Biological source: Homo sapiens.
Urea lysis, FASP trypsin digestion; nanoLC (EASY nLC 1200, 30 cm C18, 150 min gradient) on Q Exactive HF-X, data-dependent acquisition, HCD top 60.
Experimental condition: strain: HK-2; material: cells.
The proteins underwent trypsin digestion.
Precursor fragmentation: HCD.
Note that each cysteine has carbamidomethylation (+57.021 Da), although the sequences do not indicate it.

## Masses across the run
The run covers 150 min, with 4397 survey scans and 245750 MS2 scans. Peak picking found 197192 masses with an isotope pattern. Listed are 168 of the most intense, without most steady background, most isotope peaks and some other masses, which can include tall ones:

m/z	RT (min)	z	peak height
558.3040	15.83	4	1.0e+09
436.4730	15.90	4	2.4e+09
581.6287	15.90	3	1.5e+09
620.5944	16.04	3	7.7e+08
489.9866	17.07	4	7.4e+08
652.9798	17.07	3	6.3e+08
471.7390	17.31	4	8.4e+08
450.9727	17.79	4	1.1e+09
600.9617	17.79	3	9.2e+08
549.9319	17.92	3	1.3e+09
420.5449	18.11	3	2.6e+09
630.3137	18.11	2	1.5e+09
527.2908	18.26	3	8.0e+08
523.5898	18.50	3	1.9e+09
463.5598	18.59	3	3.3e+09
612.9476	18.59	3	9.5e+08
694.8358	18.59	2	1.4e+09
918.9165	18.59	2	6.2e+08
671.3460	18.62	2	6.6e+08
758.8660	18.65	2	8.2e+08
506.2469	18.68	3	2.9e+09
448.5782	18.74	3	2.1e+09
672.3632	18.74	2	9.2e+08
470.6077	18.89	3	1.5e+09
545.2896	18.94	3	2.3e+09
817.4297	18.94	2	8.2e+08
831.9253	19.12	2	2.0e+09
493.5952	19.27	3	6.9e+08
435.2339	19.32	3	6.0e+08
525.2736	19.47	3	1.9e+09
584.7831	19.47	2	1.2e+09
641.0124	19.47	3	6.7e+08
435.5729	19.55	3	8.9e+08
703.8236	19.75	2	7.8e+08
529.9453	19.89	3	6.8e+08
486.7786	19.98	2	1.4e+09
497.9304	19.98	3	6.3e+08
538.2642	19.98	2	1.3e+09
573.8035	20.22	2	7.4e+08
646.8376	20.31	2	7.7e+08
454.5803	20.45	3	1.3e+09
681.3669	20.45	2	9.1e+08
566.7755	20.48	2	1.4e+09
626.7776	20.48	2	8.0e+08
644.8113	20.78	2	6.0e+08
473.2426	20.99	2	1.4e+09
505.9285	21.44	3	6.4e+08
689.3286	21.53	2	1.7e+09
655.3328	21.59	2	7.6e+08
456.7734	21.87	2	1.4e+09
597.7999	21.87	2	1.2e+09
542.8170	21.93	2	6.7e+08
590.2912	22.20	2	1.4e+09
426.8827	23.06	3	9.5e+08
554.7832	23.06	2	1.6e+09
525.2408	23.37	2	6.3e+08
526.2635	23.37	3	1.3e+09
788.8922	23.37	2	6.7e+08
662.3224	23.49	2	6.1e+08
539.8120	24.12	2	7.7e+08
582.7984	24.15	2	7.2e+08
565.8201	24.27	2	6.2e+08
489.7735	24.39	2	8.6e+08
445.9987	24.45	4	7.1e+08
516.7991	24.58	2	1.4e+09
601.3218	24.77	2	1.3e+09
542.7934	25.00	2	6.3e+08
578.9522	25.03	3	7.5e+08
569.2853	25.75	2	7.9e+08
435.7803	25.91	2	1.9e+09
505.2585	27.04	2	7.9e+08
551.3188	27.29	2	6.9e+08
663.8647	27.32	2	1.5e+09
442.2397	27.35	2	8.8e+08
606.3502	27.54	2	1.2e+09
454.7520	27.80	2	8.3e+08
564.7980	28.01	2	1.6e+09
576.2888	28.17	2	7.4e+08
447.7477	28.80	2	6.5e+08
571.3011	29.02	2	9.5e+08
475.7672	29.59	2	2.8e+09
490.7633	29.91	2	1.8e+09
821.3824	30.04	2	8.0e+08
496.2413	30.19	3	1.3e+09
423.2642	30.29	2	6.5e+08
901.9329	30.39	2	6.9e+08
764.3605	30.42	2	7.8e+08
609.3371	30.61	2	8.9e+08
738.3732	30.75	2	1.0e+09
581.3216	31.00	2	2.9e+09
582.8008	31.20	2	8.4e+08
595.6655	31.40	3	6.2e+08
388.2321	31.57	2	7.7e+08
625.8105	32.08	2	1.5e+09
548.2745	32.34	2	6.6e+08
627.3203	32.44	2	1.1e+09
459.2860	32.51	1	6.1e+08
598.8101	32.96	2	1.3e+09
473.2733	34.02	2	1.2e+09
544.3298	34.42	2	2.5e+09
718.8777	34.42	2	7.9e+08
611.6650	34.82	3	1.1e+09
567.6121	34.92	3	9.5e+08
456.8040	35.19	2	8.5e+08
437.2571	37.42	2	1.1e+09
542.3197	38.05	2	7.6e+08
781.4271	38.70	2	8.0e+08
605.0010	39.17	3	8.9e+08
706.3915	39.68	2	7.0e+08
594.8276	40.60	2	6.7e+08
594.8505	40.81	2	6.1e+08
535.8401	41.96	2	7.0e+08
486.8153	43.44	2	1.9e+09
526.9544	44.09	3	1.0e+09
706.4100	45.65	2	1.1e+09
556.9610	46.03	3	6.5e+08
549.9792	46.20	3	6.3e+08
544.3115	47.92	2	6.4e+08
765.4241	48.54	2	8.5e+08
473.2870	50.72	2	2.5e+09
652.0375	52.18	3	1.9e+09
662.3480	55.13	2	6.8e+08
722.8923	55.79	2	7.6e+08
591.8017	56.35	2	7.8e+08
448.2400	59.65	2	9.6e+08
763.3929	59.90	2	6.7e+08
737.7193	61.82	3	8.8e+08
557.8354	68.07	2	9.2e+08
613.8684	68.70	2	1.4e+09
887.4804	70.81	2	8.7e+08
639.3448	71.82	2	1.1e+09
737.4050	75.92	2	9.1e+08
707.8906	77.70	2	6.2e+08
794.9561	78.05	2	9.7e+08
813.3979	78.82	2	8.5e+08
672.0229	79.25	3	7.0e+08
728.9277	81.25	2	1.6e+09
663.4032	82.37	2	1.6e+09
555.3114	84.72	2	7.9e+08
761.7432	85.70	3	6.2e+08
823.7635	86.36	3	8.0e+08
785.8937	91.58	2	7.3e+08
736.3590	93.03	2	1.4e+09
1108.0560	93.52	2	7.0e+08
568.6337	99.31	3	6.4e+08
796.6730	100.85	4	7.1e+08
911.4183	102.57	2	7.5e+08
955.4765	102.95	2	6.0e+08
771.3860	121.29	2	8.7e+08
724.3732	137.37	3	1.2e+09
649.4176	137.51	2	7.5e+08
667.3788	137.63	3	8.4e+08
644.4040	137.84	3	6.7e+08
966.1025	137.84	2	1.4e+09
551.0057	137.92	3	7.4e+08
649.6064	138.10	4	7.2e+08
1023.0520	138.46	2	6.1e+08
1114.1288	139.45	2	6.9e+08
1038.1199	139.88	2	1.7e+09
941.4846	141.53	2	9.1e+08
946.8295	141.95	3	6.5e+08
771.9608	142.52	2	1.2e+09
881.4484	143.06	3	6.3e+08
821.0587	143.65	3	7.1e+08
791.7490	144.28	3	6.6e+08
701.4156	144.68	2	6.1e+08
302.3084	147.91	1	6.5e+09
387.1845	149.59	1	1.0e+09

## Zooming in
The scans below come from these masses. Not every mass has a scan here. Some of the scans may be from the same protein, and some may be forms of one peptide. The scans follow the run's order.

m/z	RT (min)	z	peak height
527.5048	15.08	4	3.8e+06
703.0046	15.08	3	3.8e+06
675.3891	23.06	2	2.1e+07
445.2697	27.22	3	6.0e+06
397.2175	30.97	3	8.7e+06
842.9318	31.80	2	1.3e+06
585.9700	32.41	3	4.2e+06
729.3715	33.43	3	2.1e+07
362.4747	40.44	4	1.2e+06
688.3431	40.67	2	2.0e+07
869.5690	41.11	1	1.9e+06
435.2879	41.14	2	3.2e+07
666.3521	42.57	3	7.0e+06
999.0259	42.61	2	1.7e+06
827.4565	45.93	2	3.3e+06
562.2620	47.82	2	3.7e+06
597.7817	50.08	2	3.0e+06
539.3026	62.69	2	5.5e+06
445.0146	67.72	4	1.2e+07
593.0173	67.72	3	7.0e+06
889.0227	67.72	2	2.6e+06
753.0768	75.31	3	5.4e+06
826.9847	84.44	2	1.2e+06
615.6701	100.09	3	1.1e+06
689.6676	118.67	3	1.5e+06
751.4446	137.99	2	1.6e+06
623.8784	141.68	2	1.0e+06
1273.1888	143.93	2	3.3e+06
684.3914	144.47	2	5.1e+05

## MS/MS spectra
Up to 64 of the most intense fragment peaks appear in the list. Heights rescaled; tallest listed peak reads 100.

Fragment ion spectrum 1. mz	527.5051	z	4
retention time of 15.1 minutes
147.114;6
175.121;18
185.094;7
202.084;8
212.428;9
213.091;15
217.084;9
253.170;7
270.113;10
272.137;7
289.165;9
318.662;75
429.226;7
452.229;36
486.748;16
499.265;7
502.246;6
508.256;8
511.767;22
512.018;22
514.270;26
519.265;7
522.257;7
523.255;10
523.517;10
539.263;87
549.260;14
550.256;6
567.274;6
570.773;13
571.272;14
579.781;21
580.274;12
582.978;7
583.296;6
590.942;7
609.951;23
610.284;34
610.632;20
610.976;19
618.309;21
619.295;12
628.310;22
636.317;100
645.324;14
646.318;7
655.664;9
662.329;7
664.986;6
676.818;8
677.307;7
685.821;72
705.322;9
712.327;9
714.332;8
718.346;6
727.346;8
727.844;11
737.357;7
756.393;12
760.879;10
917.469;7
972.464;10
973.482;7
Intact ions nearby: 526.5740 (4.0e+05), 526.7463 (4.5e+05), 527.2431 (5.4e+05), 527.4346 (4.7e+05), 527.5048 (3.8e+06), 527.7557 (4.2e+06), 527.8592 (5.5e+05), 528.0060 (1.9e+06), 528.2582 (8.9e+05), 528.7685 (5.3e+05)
Peak labels:
175.121 → y1 +R
289.165 → y2 +N
452.229 → y3 +Y
539.263 → y4 +S
636.317 → y5 +P
318.662 → y5²⁺
737.357 → y6 +T
514.270 → b4
628.310 → b5 +N
429.226 → b7²⁺ +KT
486.748 → b8²⁺ +D
579.781 → b10²⁺ +EG
685.821 → b12²⁺ +PD
272.137 → y2-NH3
618.309 → y5-H2O
619.295 → y5-NH3
253.170 → b2-NH3
570.773 → b10-H2O²⁺
571.272 → b10-NH3²⁺
676.818 → b12-H2O²⁺
677.307 → b12-NH3²⁺
727.346 → b13-H2O²⁺
523.255 → prec-NH3⁴⁺
185.094 → internal-PS
213.091 → internal-PD
217.084 → internal-TD
270.113 → internal-GPD
727.844 → b13-H2O²⁺ M+1
Possible peptides:
* LREDNKTDEGPDTPSYNR, 99%
From: Centrosomal protein of 170 kDa (CEP170, Q5SW79)

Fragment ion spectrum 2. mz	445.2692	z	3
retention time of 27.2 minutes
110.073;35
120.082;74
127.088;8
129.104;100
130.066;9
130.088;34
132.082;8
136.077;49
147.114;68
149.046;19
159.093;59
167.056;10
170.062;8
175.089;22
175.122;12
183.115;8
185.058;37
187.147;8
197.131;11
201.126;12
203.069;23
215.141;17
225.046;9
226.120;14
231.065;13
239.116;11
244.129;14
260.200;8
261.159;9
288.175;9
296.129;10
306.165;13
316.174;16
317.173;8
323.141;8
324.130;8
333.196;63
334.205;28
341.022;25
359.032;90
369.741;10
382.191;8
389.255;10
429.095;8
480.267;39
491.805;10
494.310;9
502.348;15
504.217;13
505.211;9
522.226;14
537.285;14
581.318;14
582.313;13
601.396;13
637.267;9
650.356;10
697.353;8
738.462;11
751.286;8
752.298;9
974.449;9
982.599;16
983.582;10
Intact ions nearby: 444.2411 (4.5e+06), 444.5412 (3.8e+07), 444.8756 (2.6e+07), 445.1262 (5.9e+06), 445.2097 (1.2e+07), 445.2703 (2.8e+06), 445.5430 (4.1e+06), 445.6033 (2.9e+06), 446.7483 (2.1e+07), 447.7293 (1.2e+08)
Peak labels:
175.122 → y1 +R
389.255 → y3 +TL
502.348 → y4 +I
738.462 → y6 +HV
369.741 → y6²⁺
982.599 → y8 +PF
491.805 → y8²⁺
215.141 → b2 +IT
197.131 → b2-H2O
187.147 → a2
110.073 → Imm-H
120.082 → Imm-F
Possible peptides:
* ITHPFHVITLR, 70%
From: Mitochondrial carrier homolog 2 (MTCH2, Q9Y6C9), if the peptide is right

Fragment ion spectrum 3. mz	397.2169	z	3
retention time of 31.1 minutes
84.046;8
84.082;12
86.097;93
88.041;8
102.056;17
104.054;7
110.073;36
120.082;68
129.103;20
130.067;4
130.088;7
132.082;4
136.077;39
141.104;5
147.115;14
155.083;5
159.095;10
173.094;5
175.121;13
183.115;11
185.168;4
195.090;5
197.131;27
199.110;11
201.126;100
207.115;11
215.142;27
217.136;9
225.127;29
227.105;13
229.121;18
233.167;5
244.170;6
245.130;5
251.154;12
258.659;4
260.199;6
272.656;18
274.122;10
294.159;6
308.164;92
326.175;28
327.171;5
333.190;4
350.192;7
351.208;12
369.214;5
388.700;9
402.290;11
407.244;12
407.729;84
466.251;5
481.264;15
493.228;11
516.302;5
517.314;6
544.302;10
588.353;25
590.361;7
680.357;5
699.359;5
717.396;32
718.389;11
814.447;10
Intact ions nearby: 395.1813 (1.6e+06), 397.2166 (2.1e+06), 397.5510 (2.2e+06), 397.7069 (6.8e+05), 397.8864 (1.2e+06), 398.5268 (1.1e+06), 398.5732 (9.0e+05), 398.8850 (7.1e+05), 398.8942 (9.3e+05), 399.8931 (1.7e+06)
Peak labels:
175.121 → y1 +R
402.290 → y3 +KV
517.314 → y4 +D
588.353 → y5 +A
717.396 → y6 +E
814.447 → y7 +P
407.729 → y7²⁺
481.264 → y8²⁺ +F
229.121 → b2 +DL
88.041 → a1
201.126 → a2
199.110 → internal-PE-CO
217.136 → internal-FP-CO
227.105 → internal-PE
245.130 → internal-FP
84.046 → Imm-E-H2O
84.082 → Imm-K-NH3
86.097 → Imm-L/I
102.056 → Imm-E
120.082 → Imm-F
Possible peptides:
* DLFPEADKVR, 99%
From: Eukaryotic translation initiation factor 3 subunit C (EIF3C, Q99613) (or a close relative)

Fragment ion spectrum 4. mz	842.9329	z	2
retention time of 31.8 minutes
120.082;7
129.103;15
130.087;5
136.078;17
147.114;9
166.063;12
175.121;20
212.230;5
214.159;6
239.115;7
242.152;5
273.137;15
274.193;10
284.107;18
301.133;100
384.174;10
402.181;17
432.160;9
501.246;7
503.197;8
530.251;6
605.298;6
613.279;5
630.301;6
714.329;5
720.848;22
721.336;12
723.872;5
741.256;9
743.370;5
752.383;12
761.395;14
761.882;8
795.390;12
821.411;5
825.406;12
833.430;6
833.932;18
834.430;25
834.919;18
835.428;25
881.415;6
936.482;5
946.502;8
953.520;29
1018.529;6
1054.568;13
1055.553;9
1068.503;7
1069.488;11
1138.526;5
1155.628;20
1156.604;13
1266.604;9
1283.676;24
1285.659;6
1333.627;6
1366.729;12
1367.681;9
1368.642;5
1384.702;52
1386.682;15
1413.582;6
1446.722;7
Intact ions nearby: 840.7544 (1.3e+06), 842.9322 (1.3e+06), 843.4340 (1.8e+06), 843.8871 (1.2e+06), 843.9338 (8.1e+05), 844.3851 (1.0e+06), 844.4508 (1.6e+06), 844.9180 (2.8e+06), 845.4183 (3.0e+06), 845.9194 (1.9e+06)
Peak labels:
175.121 → y1 +R
501.246 → y3 +YY
630.301 → y4 +E
743.370 → y5 +I
953.520 → y7 +PL
1054.568 → y8 +T
1155.628 → y9 +T
1283.676 → y10 +Q
761.395 → y12²⁺ +HT
301.133 → b2 +YH
402.181 → b3 +T
1055.553 → b9
936.482 → y7-NH3
1366.729 → y11-H2O
1367.681 → y11-NH3
752.383 → y12-H2O²⁺
384.174 → b3-H2O
613.279 → b5-H2O
714.329 → b6-H2O
273.137 → a2
833.932 → prec-H2O²⁺
239.115 → internal-HT
136.078 → Imm-Y
834.430 → prec-H2O²⁺ M+1
Possible peptides:
* YHTQTTPLIEYYR, 99%
From: Adenylate kinase 2, mitochondrial (AK2, P54819)

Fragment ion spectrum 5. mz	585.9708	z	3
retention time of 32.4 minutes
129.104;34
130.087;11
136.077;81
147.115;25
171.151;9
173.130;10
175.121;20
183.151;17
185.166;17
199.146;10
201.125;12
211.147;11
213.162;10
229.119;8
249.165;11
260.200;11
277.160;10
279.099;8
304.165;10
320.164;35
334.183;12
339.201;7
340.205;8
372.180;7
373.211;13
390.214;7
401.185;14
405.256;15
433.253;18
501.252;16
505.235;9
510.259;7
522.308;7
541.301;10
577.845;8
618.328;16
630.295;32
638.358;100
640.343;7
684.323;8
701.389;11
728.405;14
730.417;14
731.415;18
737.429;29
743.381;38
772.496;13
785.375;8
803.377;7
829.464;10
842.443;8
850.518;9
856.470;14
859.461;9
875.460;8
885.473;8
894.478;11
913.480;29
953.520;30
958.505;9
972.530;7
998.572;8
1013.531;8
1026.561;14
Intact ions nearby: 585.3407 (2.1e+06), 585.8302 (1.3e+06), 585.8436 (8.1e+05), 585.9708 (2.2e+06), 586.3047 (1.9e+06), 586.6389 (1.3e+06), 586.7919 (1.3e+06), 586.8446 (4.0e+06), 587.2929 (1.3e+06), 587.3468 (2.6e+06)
Relative to scan 4, this peptide measures about 71.04 Da heavier. Recurring here: scan 4's y1, y3, y4, y5 and y7.
Peak labels:
175.121 → y1 +R
501.252 → y3 +YY
630.295 → y4 +E
743.381 → y5 +I
856.470 → y6 +L
953.520 → y7 +P
803.377 → b7
684.323 → b6-H2O
136.077 → Imm-Y
Possible peptides:
* AYHTQTTPLIEYYR, 90%
From: Adenylate kinase 2, mitochondrial (AK2, P54819)

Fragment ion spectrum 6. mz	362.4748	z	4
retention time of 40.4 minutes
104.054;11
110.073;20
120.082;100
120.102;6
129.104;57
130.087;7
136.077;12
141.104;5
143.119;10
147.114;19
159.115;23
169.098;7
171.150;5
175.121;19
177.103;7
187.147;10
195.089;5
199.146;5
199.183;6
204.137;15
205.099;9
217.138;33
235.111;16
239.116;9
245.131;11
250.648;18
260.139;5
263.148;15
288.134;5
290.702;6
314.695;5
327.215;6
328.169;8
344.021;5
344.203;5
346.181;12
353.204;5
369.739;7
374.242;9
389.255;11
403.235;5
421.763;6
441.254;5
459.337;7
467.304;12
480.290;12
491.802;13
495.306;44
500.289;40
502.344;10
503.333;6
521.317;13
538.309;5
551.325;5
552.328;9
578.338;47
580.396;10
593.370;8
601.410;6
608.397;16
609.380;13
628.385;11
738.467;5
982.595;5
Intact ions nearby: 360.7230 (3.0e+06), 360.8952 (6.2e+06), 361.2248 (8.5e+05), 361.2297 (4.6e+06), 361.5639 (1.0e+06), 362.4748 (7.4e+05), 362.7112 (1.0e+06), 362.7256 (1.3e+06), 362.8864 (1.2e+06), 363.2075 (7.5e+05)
Peak labels:
175.121 → y1 +R
389.255 → y3 +TL
502.344 → y4 +I
601.410 → y5 +V
738.467 → y6 +H
369.739 → y6²⁺
982.595 → y8 +PF
491.802 → y8²⁺
551.325 → y9-H2O²⁺
199.183 → a2
110.073 → Imm-H
120.082 → Imm-F
Possible peptides:
* LITHPFHVITLR, 90%
From: Mitochondrial carrier homolog 2 (MTCH2, Q9Y6C9)

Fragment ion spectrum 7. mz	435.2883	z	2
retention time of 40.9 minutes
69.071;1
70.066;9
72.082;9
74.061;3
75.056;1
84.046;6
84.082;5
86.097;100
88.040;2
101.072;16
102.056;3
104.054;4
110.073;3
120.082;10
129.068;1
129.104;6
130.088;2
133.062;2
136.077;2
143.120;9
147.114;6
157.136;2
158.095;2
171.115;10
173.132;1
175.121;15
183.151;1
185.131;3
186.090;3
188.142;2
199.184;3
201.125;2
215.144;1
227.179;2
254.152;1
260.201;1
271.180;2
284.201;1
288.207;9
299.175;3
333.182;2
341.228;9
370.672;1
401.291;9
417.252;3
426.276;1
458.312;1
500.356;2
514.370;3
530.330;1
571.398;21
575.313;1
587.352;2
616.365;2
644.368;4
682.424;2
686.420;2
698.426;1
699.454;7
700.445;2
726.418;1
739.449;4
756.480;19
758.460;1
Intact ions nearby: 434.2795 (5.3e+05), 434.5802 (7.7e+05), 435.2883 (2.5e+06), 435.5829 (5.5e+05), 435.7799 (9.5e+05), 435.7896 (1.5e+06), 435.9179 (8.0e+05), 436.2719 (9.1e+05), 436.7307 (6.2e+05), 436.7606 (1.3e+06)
Peak labels:
175.121 → y1 +R
288.207 → y2 +L
401.291 → y3 +L
514.370 → y4 +L
571.398 → y5 +G
699.454 → y6 +Q
756.480 → y7 +G
171.115 → b2 +LG
299.175 → b3 +Q
158.095 → y1-NH3
682.424 → y6-NH3
739.449 → y7-NH3
143.120 → a2
271.180 → a3
426.276 → prec-H2O²⁺
186.090 → internal-GQ
199.184 → internal-LL-CO
227.179 → internal-LL
284.201 → internal-GLL
84.046 → Imm-Q-NH3
86.097 → Imm-L/I
101.072 → Imm-Q
Possible peptides:
* LGQGLLLR, 99%
From: Eukaryotic translation initiation factor 3 subunit C (EIF3C, Q99613) (or a close relative)

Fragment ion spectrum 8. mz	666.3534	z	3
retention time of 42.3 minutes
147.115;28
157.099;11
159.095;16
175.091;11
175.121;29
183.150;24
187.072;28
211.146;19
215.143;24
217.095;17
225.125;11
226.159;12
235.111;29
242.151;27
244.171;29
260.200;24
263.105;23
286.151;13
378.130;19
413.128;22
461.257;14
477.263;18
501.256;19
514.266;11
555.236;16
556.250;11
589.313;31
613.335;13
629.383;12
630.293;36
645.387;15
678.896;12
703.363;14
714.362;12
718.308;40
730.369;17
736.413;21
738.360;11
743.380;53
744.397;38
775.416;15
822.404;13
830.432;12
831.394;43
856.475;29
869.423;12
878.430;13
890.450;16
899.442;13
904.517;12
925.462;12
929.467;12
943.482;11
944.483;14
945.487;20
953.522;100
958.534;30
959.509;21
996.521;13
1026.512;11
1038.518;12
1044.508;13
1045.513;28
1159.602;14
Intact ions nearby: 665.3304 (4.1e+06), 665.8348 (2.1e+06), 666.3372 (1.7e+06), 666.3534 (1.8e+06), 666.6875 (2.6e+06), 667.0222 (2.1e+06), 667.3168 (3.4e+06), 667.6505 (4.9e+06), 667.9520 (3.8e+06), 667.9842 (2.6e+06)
Against scan 5, this peptide measures about 241.15 Da heavier. Shared peaks include that scan's y1, y3, y4, y5, y6 and y7. Shifted by that mass: scan 5's b7 to 1044.508 (b9 here).
Peak labels:
175.121 → y1 +R
501.256 → y3 +YY
630.293 → y4 +E
743.380 → y5 +I
856.475 → y6 +L
953.522 → y7 +P
477.263 → y7²⁺
878.430 → y14²⁺
242.151 → b2 +LQ
714.362 → b6
943.482 → b8 +QT
1044.508 → b9 +T
830.432 → b14²⁺
225.125 → b2-NH3
925.462 → b8-H2O
1026.512 → b9-H2O
Possible peptides:
* LQAYHTQTTPLIEYYR, 99%
From: Adenylate kinase 2, mitochondrial (AK2, P54819)

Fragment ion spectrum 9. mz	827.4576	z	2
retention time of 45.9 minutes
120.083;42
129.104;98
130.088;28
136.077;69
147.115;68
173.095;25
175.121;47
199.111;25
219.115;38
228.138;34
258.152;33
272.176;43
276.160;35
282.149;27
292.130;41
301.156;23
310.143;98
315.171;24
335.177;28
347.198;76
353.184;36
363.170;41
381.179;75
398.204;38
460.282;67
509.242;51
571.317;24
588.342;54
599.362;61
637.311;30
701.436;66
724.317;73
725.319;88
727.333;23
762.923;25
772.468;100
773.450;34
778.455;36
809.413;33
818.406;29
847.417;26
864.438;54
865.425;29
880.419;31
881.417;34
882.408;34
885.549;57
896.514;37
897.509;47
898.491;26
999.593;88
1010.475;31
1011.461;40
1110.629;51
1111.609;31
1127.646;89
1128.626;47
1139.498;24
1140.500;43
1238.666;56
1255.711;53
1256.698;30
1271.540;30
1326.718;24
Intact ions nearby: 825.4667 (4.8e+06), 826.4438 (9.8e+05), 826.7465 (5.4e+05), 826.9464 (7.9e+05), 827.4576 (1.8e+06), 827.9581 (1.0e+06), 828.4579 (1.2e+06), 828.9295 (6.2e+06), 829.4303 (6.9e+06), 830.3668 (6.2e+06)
Peak labels:
147.115 → y1 +K
276.160 → y2 +E
347.198 → y3 +A
460.282 → y4 +L
588.342 → y5 +Q
701.436 → y6 +L
772.468 → y7 +A
885.549 → y8 +L
999.593 → y9 +N
1127.646 → y10 +Q
1255.711 → y11 +Q
762.923 → y14²⁺ +PTA
129.104 → y1-H2O
130.088 → y1-NH3
258.152 → y2-H2O
571.317 → y5-NH3
1110.629 → y10-NH3
1238.666 → y11-NH3
310.143 → b3-H2O
381.179 → b4-H2O
509.242 → b5-H2O
637.311 → b6-H2O
864.438 → b8-H2O
865.425 → b8-NH3
199.111 → a2
301.156 → internal-TAQ
398.204 → internal-PTAQ
Possible peptides:
* EPTAQQNLALQLAEK, 99%
From: Eukaryotic translation initiation factor 3 subunit C (EIF3C, Q99613) (or a close relative)

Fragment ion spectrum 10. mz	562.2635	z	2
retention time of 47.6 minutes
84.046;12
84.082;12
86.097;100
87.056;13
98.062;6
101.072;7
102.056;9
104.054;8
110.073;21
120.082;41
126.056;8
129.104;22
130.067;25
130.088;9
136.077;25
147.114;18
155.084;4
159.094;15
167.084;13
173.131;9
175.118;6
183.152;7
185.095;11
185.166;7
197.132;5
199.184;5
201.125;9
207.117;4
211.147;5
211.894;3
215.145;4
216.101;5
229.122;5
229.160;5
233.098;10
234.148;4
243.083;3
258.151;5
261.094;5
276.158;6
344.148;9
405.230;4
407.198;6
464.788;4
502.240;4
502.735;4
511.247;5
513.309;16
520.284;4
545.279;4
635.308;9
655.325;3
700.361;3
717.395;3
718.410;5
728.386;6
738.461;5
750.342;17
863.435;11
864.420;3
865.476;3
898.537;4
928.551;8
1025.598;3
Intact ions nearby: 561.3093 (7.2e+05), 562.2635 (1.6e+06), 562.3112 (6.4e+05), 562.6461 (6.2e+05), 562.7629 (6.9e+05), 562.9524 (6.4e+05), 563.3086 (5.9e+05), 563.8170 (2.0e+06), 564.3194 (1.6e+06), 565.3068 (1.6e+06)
Peak labels:
147.114 → y1 +K
276.158 → y2 +E
407.198 → y3 +M
520.284 → y4 +L
635.308 → y5 +D
750.342 → y6 +D
863.435 → y7 +L
261.094 → b2 +EM
129.104 → y1-H2O
130.088 → y1-NH3
258.151 → y2-H2O
243.083 → b2-H2O
102.056 → a1
233.098 → a2
344.148 → internal-LDD
84.046 → Imm-E-H2O
84.082 → Imm-K-NH3
86.097 → Imm-L/I
104.054 → Imm-M
Possible peptides:
* EMLDDLMEK, 99%
From: Adenylate kinase 2, mitochondrial (AK2, P54819)

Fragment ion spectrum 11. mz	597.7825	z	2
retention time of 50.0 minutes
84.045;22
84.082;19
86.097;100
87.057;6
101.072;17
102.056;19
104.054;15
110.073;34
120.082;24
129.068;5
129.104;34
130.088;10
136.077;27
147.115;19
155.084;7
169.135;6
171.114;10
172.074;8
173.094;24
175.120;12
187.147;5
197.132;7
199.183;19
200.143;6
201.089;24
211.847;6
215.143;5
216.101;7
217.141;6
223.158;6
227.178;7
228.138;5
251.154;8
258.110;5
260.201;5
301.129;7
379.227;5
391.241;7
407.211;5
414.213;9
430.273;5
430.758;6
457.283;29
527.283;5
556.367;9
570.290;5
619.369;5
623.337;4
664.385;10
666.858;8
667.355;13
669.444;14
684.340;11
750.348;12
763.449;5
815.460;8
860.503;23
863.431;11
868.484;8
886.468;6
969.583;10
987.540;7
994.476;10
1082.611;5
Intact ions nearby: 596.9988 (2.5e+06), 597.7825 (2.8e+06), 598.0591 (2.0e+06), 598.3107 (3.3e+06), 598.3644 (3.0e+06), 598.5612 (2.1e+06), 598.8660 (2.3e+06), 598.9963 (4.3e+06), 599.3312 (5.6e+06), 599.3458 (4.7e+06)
Against scan 10, this peptide measures about 71.04 Da heavier. The peaks in common include scan 10's y1, y6 and y7.
Peak labels:
147.115 → y1 +K
750.348 → y6
863.431 → y7 +L
994.476 → y8 +M
201.089 → b2 +AE
129.104 → y1-H2O
130.088 → y1-NH3
173.094 → a2
84.045 → Imm-E-H2O
84.082 → Imm-K-NH3
86.097 → Imm-L/I
102.056 → Imm-E
104.054 → Imm-M
Possible peptides:
* AEMLDDLMEK, 75%
From: Adenylate kinase 2, mitochondrial (AK2, P54819), if the peptide is right

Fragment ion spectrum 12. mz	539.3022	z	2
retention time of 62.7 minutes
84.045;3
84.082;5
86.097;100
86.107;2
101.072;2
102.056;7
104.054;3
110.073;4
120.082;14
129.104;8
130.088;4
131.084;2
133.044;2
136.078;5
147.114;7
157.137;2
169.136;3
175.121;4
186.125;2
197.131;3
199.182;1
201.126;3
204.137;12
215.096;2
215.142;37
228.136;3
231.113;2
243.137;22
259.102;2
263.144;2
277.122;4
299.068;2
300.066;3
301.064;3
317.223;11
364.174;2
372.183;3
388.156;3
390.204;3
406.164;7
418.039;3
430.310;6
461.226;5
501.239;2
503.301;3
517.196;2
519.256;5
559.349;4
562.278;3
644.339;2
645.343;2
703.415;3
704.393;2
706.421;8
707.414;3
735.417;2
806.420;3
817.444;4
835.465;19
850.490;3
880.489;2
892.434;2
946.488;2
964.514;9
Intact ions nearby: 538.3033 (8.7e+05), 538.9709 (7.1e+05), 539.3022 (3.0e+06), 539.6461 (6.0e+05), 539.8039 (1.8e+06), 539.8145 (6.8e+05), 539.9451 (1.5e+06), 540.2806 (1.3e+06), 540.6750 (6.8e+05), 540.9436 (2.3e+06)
Peak labels:
147.114 → y1 +K
204.137 → y2 +G
317.223 → y3 +L
430.310 → y4 +L
559.349 → y5 +E
706.421 → y6 +F
835.465 → y7 +E
964.514 → y8 +E
243.137 → b2 +LE
372.183 → b3 +E
519.256 → b4 +F
129.104 → y1-H2O
130.088 → y1-NH3
186.125 → y2-H2O
817.444 → y7-H2O
946.488 → y8-H2O
501.239 → b4-H2O
215.142 → a2
277.122 → internal-EF
388.156 → internal-EEF-H2O
390.204 → internal-FEL
406.164 → internal-EEF
84.045 → Imm-E-H2O
84.082 → Imm-K-NH3
86.097 → Imm-L/I
102.056 → Imm-E
120.082 → Imm-F
Possible peptides:
* LEEFELLGK, 99%
From: Eukaryotic translation initiation factor 3 subunit C (EIF3C, Q99613) (or a close relative)

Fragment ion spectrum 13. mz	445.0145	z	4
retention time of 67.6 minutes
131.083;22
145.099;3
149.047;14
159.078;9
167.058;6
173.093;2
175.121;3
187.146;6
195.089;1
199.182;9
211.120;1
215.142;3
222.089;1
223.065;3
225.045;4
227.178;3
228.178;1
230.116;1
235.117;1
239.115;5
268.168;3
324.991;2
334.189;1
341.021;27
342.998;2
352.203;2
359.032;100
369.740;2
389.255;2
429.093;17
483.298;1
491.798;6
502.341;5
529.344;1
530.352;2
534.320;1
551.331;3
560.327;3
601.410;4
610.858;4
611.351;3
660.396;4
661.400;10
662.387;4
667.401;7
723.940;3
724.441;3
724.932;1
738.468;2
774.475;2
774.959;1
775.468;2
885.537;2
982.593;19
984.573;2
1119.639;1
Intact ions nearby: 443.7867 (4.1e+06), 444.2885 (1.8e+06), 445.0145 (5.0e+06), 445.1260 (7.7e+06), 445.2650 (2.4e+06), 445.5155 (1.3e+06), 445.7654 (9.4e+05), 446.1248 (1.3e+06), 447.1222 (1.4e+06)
Against scan 6, this peptide measures about 330.16 Da heavier. Shared peaks include that scan's y1, y3, y4, y5, y6, y6²⁺, y8 and y8²⁺.
Peak labels:
175.121 → y1 +R
389.255 → y3 +TL
502.341 → y4 +I
601.410 → y5 +V
738.468 → y6 +H
369.740 → y6²⁺
885.537 → y7 +F
982.593 → y8 +P
491.798 → y8²⁺
1119.639 → y9 +H
560.327 → y9²⁺
610.858 → y10²⁺ +T
667.401 → y11²⁺ +I
723.940 → y12²⁺ +L
774.475 → y13²⁺ +T
159.078 → b2 +SA
230.116 → b3 +A
551.331 → y9-H2O²⁺
131.083 → a2
334.189 → internal-ITH-H2O
352.203 → internal-ITH
724.441 → y12²⁺ M+1
Possible peptides:
* SAATLITHPFHVITLR, 99%
From: Mitochondrial carrier homolog 2 (MTCH2, Q9Y6C9)

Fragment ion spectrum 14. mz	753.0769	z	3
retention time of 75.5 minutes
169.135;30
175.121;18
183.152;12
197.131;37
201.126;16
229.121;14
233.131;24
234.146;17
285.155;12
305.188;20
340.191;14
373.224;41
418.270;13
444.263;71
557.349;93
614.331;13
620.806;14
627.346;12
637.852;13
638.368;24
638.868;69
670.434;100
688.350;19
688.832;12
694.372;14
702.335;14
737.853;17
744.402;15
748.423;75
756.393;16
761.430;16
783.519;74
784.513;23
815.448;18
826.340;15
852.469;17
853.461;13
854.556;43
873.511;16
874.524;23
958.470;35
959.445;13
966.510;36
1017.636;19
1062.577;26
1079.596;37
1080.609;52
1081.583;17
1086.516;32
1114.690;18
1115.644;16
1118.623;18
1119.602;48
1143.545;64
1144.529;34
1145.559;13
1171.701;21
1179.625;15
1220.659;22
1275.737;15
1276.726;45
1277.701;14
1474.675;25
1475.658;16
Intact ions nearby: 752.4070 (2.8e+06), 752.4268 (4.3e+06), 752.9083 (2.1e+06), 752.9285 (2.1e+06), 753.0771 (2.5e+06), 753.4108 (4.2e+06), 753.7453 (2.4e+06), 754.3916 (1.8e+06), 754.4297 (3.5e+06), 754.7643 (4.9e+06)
Peak labels:
175.121 → y1 +R
373.224 → y3 +PT
444.263 → y4 +A
557.349 → y5 +L
670.434 → y6 +I
783.519 → y7 +I
854.556 → y8 +A
1171.701 → y11 +GPY
229.121 → b2 +ID
756.393 → b6
1086.516 → b9 +SDQ
1143.545 → b10 +G
620.806 → b11²⁺ +P
702.335 → b12²⁺ +Y
737.853 → b13²⁺ +A
201.126 → a2
Possible peptides:
* IDRIEESDQGPYAIILAPTR, 99%
From: Probable ATP-dependent RNA helicase DDX23 (DDX23, Q9BUQ8)

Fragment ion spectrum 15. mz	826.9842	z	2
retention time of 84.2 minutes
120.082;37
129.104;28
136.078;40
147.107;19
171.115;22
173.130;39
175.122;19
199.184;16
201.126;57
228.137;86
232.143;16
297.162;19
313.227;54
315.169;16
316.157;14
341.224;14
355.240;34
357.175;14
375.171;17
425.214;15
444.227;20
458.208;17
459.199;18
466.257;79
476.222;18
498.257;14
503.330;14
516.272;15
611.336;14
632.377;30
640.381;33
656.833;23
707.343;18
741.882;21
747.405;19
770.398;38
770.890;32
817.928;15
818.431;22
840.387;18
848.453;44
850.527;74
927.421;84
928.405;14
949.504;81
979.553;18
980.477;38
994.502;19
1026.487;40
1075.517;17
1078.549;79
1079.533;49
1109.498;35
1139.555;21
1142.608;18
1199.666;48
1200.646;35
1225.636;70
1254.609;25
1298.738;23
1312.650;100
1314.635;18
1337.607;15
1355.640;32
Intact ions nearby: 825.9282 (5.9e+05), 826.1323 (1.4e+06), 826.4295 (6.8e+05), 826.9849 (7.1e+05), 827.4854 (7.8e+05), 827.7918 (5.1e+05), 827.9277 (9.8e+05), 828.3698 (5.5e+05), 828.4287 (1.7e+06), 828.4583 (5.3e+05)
Peak labels:
175.122 → y1 +R
232.143 → y2 +G
640.381 → y6
850.527 → y8 +PL
979.553 → y9 +E
1142.608 → y10 +Y
1199.666 → y11 +G
1298.738 → y12 +V
355.240 → b3 +LIQ
199.184 → a2
136.078 → Imm-Y
Possible peptides:
* LIQVGYEPLPPTIGR, 99%
From: Mitochondrial carrier homolog 2 (MTCH2, Q9Y6C9)

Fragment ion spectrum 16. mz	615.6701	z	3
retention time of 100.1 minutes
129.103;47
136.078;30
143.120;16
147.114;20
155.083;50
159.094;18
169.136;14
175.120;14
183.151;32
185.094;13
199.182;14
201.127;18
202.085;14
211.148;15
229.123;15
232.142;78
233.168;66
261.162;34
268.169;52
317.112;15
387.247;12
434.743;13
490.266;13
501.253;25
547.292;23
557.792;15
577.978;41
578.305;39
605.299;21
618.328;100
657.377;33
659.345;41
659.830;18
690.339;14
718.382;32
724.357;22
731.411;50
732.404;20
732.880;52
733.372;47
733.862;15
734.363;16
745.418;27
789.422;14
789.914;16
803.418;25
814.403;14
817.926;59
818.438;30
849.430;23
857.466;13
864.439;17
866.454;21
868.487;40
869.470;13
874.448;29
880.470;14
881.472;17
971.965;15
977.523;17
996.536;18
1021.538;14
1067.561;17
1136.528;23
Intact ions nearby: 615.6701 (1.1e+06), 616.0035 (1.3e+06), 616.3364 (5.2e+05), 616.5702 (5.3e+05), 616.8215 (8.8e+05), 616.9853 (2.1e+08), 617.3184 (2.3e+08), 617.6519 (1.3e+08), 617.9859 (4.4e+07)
Peak labels:
175.120 → y1 +R
232.142 → y2 +G
547.292 → y5 +SID
618.328 → y6 +A
731.411 → y7 +I
868.487 → y8 +H
434.743 → y8²⁺
996.536 → y9 +Q
1067.561 → y10 +A
659.345 → y12²⁺ +SY
732.880 → y13²⁺ +F
789.422 → y14²⁺ +L
817.926 → y15²⁺ +G
866.454 → y16²⁺ +P
211.148 → b2 +LP
268.169 → b3 +G
977.523 → b9
557.792 → b10²⁺ +H
490.266 → y9-NH3²⁺
724.357 → y13-NH3²⁺
857.466 → y16-H2O²⁺
183.151 → a2
136.078 → Imm-Y
Possible peptides:
* LPGLFSYAQHIASIDGR, 99%
From: Mitochondrial carrier homolog 2 (MTCH2, Q9Y6C9)

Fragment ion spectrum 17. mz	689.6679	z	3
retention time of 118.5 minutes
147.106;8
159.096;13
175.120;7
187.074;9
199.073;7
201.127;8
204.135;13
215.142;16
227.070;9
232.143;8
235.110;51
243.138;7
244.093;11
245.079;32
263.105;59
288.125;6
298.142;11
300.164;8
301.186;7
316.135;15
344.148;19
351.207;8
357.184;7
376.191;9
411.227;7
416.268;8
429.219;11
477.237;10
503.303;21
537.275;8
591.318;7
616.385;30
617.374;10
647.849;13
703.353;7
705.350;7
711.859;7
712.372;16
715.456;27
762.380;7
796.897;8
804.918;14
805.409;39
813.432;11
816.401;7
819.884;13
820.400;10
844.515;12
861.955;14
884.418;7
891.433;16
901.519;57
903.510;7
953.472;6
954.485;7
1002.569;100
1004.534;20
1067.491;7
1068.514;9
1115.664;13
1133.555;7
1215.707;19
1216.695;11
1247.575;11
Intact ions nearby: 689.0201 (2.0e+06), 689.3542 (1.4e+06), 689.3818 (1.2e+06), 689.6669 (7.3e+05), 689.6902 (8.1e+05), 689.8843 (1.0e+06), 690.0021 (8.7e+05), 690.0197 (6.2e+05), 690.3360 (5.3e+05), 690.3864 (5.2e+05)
Peak labels:
204.135 → y2 +GK
705.350 → y6
891.433 → y7 +W
1004.534 → y8 +L
1133.555 → y9 +E
762.380 → y12²⁺ +YLN
819.884 → y13²⁺ +D
884.418 → y14²⁺ +E
187.074 → b2 +AD
300.164 → b3 +L
159.096 → Imm-W
Possible peptides:
* ADLEDYLNELWEDKEGK, 90%
From: Eukaryotic translation initiation factor 3 subunit C (EIF3C, Q99613) (or a close relative)

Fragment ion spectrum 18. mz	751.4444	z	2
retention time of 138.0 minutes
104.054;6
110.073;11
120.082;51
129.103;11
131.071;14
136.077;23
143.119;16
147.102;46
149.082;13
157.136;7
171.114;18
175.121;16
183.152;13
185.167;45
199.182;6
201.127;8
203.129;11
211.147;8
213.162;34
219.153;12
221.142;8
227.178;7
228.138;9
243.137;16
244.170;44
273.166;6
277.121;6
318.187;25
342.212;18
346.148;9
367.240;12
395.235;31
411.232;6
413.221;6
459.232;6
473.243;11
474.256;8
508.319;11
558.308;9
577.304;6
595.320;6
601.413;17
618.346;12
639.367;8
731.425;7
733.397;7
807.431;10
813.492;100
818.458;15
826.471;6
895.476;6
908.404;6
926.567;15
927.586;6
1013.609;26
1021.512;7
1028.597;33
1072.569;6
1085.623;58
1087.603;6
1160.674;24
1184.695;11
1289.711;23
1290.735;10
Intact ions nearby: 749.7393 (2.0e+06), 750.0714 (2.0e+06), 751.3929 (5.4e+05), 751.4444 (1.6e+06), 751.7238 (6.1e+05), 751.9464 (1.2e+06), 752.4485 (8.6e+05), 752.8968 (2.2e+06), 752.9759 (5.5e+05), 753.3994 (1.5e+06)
Peak labels:
175.121 → y1 +R
601.413 → y5
813.492 → y7 +PD
926.567 → y8 +I
1013.609 → y9 +S
1160.674 → y10 +F
1289.711 → y11 +E
213.162 → b2 +VI
342.212 → b3 +E
558.308 → b5-H2O
185.167 → a2
120.082 → Imm-F
Possible peptides:
* VIEFSIPDSLLIR, 99%
From: Adenylate kinase 2, mitochondrial (AK2, P54819)

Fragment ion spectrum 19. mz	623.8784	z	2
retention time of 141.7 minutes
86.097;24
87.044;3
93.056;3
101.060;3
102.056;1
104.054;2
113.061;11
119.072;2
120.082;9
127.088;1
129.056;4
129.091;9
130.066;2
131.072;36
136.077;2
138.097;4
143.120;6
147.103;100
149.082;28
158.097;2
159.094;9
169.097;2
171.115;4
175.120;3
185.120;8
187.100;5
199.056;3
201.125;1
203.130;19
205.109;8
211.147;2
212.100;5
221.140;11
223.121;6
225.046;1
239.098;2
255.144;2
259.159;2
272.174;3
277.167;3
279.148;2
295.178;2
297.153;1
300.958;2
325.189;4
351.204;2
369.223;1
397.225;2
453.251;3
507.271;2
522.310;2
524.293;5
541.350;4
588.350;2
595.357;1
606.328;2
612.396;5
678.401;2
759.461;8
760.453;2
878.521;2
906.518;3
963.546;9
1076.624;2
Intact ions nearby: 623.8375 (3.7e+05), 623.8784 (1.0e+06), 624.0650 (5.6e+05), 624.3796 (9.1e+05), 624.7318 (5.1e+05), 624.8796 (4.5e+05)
Peak labels:
175.120 → y1 +R
272.174 → y2 +P
541.350 → y5 +GLV
759.461 → y7 +FA
906.518 → y8 +F
963.546 → y9 +G
1076.624 → y10 +L
595.357 → y11²⁺ +I
171.115 → b2 +GI
255.144 → y2-NH3
143.120 → a2
86.097 → Imm-L/I
120.082 → Imm-F
Possible peptides:
* GILGFFAGLVPR, 95%
From: Mitochondrial carrier homolog 2 (MTCH2, Q9Y6C9)

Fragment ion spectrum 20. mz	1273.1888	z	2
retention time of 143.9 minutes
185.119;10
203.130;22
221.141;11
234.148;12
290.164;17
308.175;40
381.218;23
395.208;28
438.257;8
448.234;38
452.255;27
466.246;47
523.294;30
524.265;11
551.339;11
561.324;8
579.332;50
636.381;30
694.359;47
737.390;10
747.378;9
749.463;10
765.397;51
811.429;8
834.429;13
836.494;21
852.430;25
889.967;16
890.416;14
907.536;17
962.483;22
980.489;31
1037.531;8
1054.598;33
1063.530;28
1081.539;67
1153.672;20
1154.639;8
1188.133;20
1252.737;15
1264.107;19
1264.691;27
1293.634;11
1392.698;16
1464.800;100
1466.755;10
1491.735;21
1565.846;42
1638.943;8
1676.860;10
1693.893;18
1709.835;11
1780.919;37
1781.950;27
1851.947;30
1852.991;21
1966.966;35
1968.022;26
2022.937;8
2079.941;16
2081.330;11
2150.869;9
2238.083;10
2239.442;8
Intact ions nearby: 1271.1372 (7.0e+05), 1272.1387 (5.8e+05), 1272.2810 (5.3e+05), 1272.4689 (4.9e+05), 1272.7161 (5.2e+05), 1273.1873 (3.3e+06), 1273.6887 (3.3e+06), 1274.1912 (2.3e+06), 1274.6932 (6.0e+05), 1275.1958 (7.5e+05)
Peak labels:
234.148 → y2 +SK
381.218 → y3 +F
452.255 → y4 +A
523.294 → y5 +A
636.381 → y6 +L
749.463 → y7 +I
836.494 → y8 +S
907.536 → y9 +A
1054.598 → y10 +F
1153.672 → y11 +V
1252.737 → y12 +V
1188.133 → y23²⁺
308.175 → b3 +GIH
395.208 → b4 +S
466.246 → b5 +A
579.332 → b6 +I
694.359 → b7 +D
765.397 → b8 +A
852.430 → b9 +S
980.489 → b10 +Q
1081.539 → b11 +T
1293.634 → b13 +PD
1392.698 → b14 +V
290.164 → b3-H2O
448.234 → b5-H2O
561.324 → b6-H2O
747.378 → b8-H2O
834.429 → b9-H2O
962.483 → b10-H2O
1063.530 → b11-H2O
551.339 → a6
Possible peptides:
* GIHSAIDASQTPDVVFASILAAFSK, 99%
From: Adenylate kinase 2, mitochondrial (AK2, P54819)

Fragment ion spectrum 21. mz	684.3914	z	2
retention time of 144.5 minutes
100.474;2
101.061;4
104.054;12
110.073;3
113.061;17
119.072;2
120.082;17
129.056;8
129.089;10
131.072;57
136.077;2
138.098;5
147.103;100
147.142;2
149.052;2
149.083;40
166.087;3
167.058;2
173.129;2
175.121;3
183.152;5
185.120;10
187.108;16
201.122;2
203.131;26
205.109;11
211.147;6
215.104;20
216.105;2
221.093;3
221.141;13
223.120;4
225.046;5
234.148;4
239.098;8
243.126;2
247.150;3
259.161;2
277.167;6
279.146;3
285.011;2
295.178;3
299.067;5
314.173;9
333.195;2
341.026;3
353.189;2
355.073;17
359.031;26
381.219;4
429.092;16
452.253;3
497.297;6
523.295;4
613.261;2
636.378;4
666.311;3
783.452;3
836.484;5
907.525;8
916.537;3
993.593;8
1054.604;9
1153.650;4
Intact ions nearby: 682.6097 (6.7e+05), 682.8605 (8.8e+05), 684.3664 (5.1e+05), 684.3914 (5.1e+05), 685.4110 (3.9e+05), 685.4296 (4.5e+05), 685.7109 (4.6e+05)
Against scan 20, this peptide measures about 1177.59 Da lighter. The peaks in common include that scan's y3, y4, y5, y6, y8, y9, y10 and y11. Moved by the same mass: that scan's b14 to 215.104 (b2 here).
Peak labels:
234.148 → y2 +SK
381.219 → y3 +F
452.253 → y4 +A
523.295 → y5 +A
636.378 → y6 +L
836.484 → y8 +SI
907.525 → y9 +A
1054.604 → y10 +F
1153.650 → y11 +V
215.104 → b2 +DV
314.173 → b3 +V
916.537 → b9
187.108 → a2
120.082 → Imm-F
216.105 → b2 M+1
Possible peptides:
* DVVFASILAAFSK, 99%
From: Adenylate kinase 2, mitochondrial (AK2, P54819)

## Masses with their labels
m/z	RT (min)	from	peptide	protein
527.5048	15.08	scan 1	LREDNKTDEGPDTPSYNR	CEP170
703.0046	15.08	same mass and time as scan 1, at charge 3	LREDNKTDEGPDTPSYNR	CEP170
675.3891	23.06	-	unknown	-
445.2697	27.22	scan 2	ITHPFHVITLR (uncertain)	MTCH2, if the peptide is right
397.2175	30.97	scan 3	DLFPEADKVR	EIF3C (or a close relative)
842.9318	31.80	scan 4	YHTQTTPLIEYYR	AK2
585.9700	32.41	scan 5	AYHTQTTPLIEYYR	AK2
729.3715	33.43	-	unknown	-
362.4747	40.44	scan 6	LITHPFHVITLR	MTCH2
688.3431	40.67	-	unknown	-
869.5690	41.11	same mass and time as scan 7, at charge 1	LGQGLLLR	EIF3C (or a close relative)
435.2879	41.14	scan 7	LGQGLLLR	EIF3C (or a close relative)
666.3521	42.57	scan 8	LQAYHTQTTPLIEYYR	AK2
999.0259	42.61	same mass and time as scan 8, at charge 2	LQAYHTQTTPLIEYYR	AK2
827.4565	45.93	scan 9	EPTAQQNLALQLAEK	EIF3C (or a close relative)
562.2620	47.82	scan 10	EMLDDLMEK	AK2
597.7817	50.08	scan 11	AEMLDDLMEK (uncertain)	AK2, if the peptide is right
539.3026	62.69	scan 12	LEEFELLGK	EIF3C (or a close relative)
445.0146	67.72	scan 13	SAATLITHPFHVITLR	MTCH2
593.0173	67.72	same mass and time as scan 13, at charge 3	SAATLITHPFHVITLR	MTCH2
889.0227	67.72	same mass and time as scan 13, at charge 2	SAATLITHPFHVITLR	MTCH2
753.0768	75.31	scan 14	IDRIEESDQGPYAIILAPTR	DDX23
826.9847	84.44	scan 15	LIQVGYEPLPPTIGR	MTCH2
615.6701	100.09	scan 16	LPGLFSYAQHIASIDGR	MTCH2
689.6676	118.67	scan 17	ADLEDYLNELWEDKEGK	EIF3C (or a close relative)
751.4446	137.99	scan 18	VIEFSIPDSLLIR	AK2
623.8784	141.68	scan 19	GILGFFAGLVPR	MTCH2
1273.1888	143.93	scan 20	GIHSAIDASQTPDVVFASILAAFSK	AK2
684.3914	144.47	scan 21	DVVFASILAAFSK	AK2

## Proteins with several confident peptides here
- Scans 3, 7, 9, 12 and 17: 5 peptides of Eukaryotic translation initiation factor 3 subunit C (EIF3C, Q99613). These scans cover residues 80-88, 111-127, 646-653, 767-776 and 848-862 of its 913 residues. Each could also come from a close relative.
- Scans 4, 5, 8, 10, 18, 20 and 21: 7 peptides of Adenylate kinase 2, mitochondrial (AK2, P54819). These scans cover residues 109-117, 125-137, 187-202 and 205-229 of its 239 residues. Scan 11 may belong here too.
- Scans 6, 13, 15, 16 and 19: 5 peptides of Mitochondrial carrier homolog 2 (MTCH2, Q9Y6C9). These scans cover residues 27-41, 51-67, 132-147 and 174-185 of its 303 residues. Scan 2 may belong here too.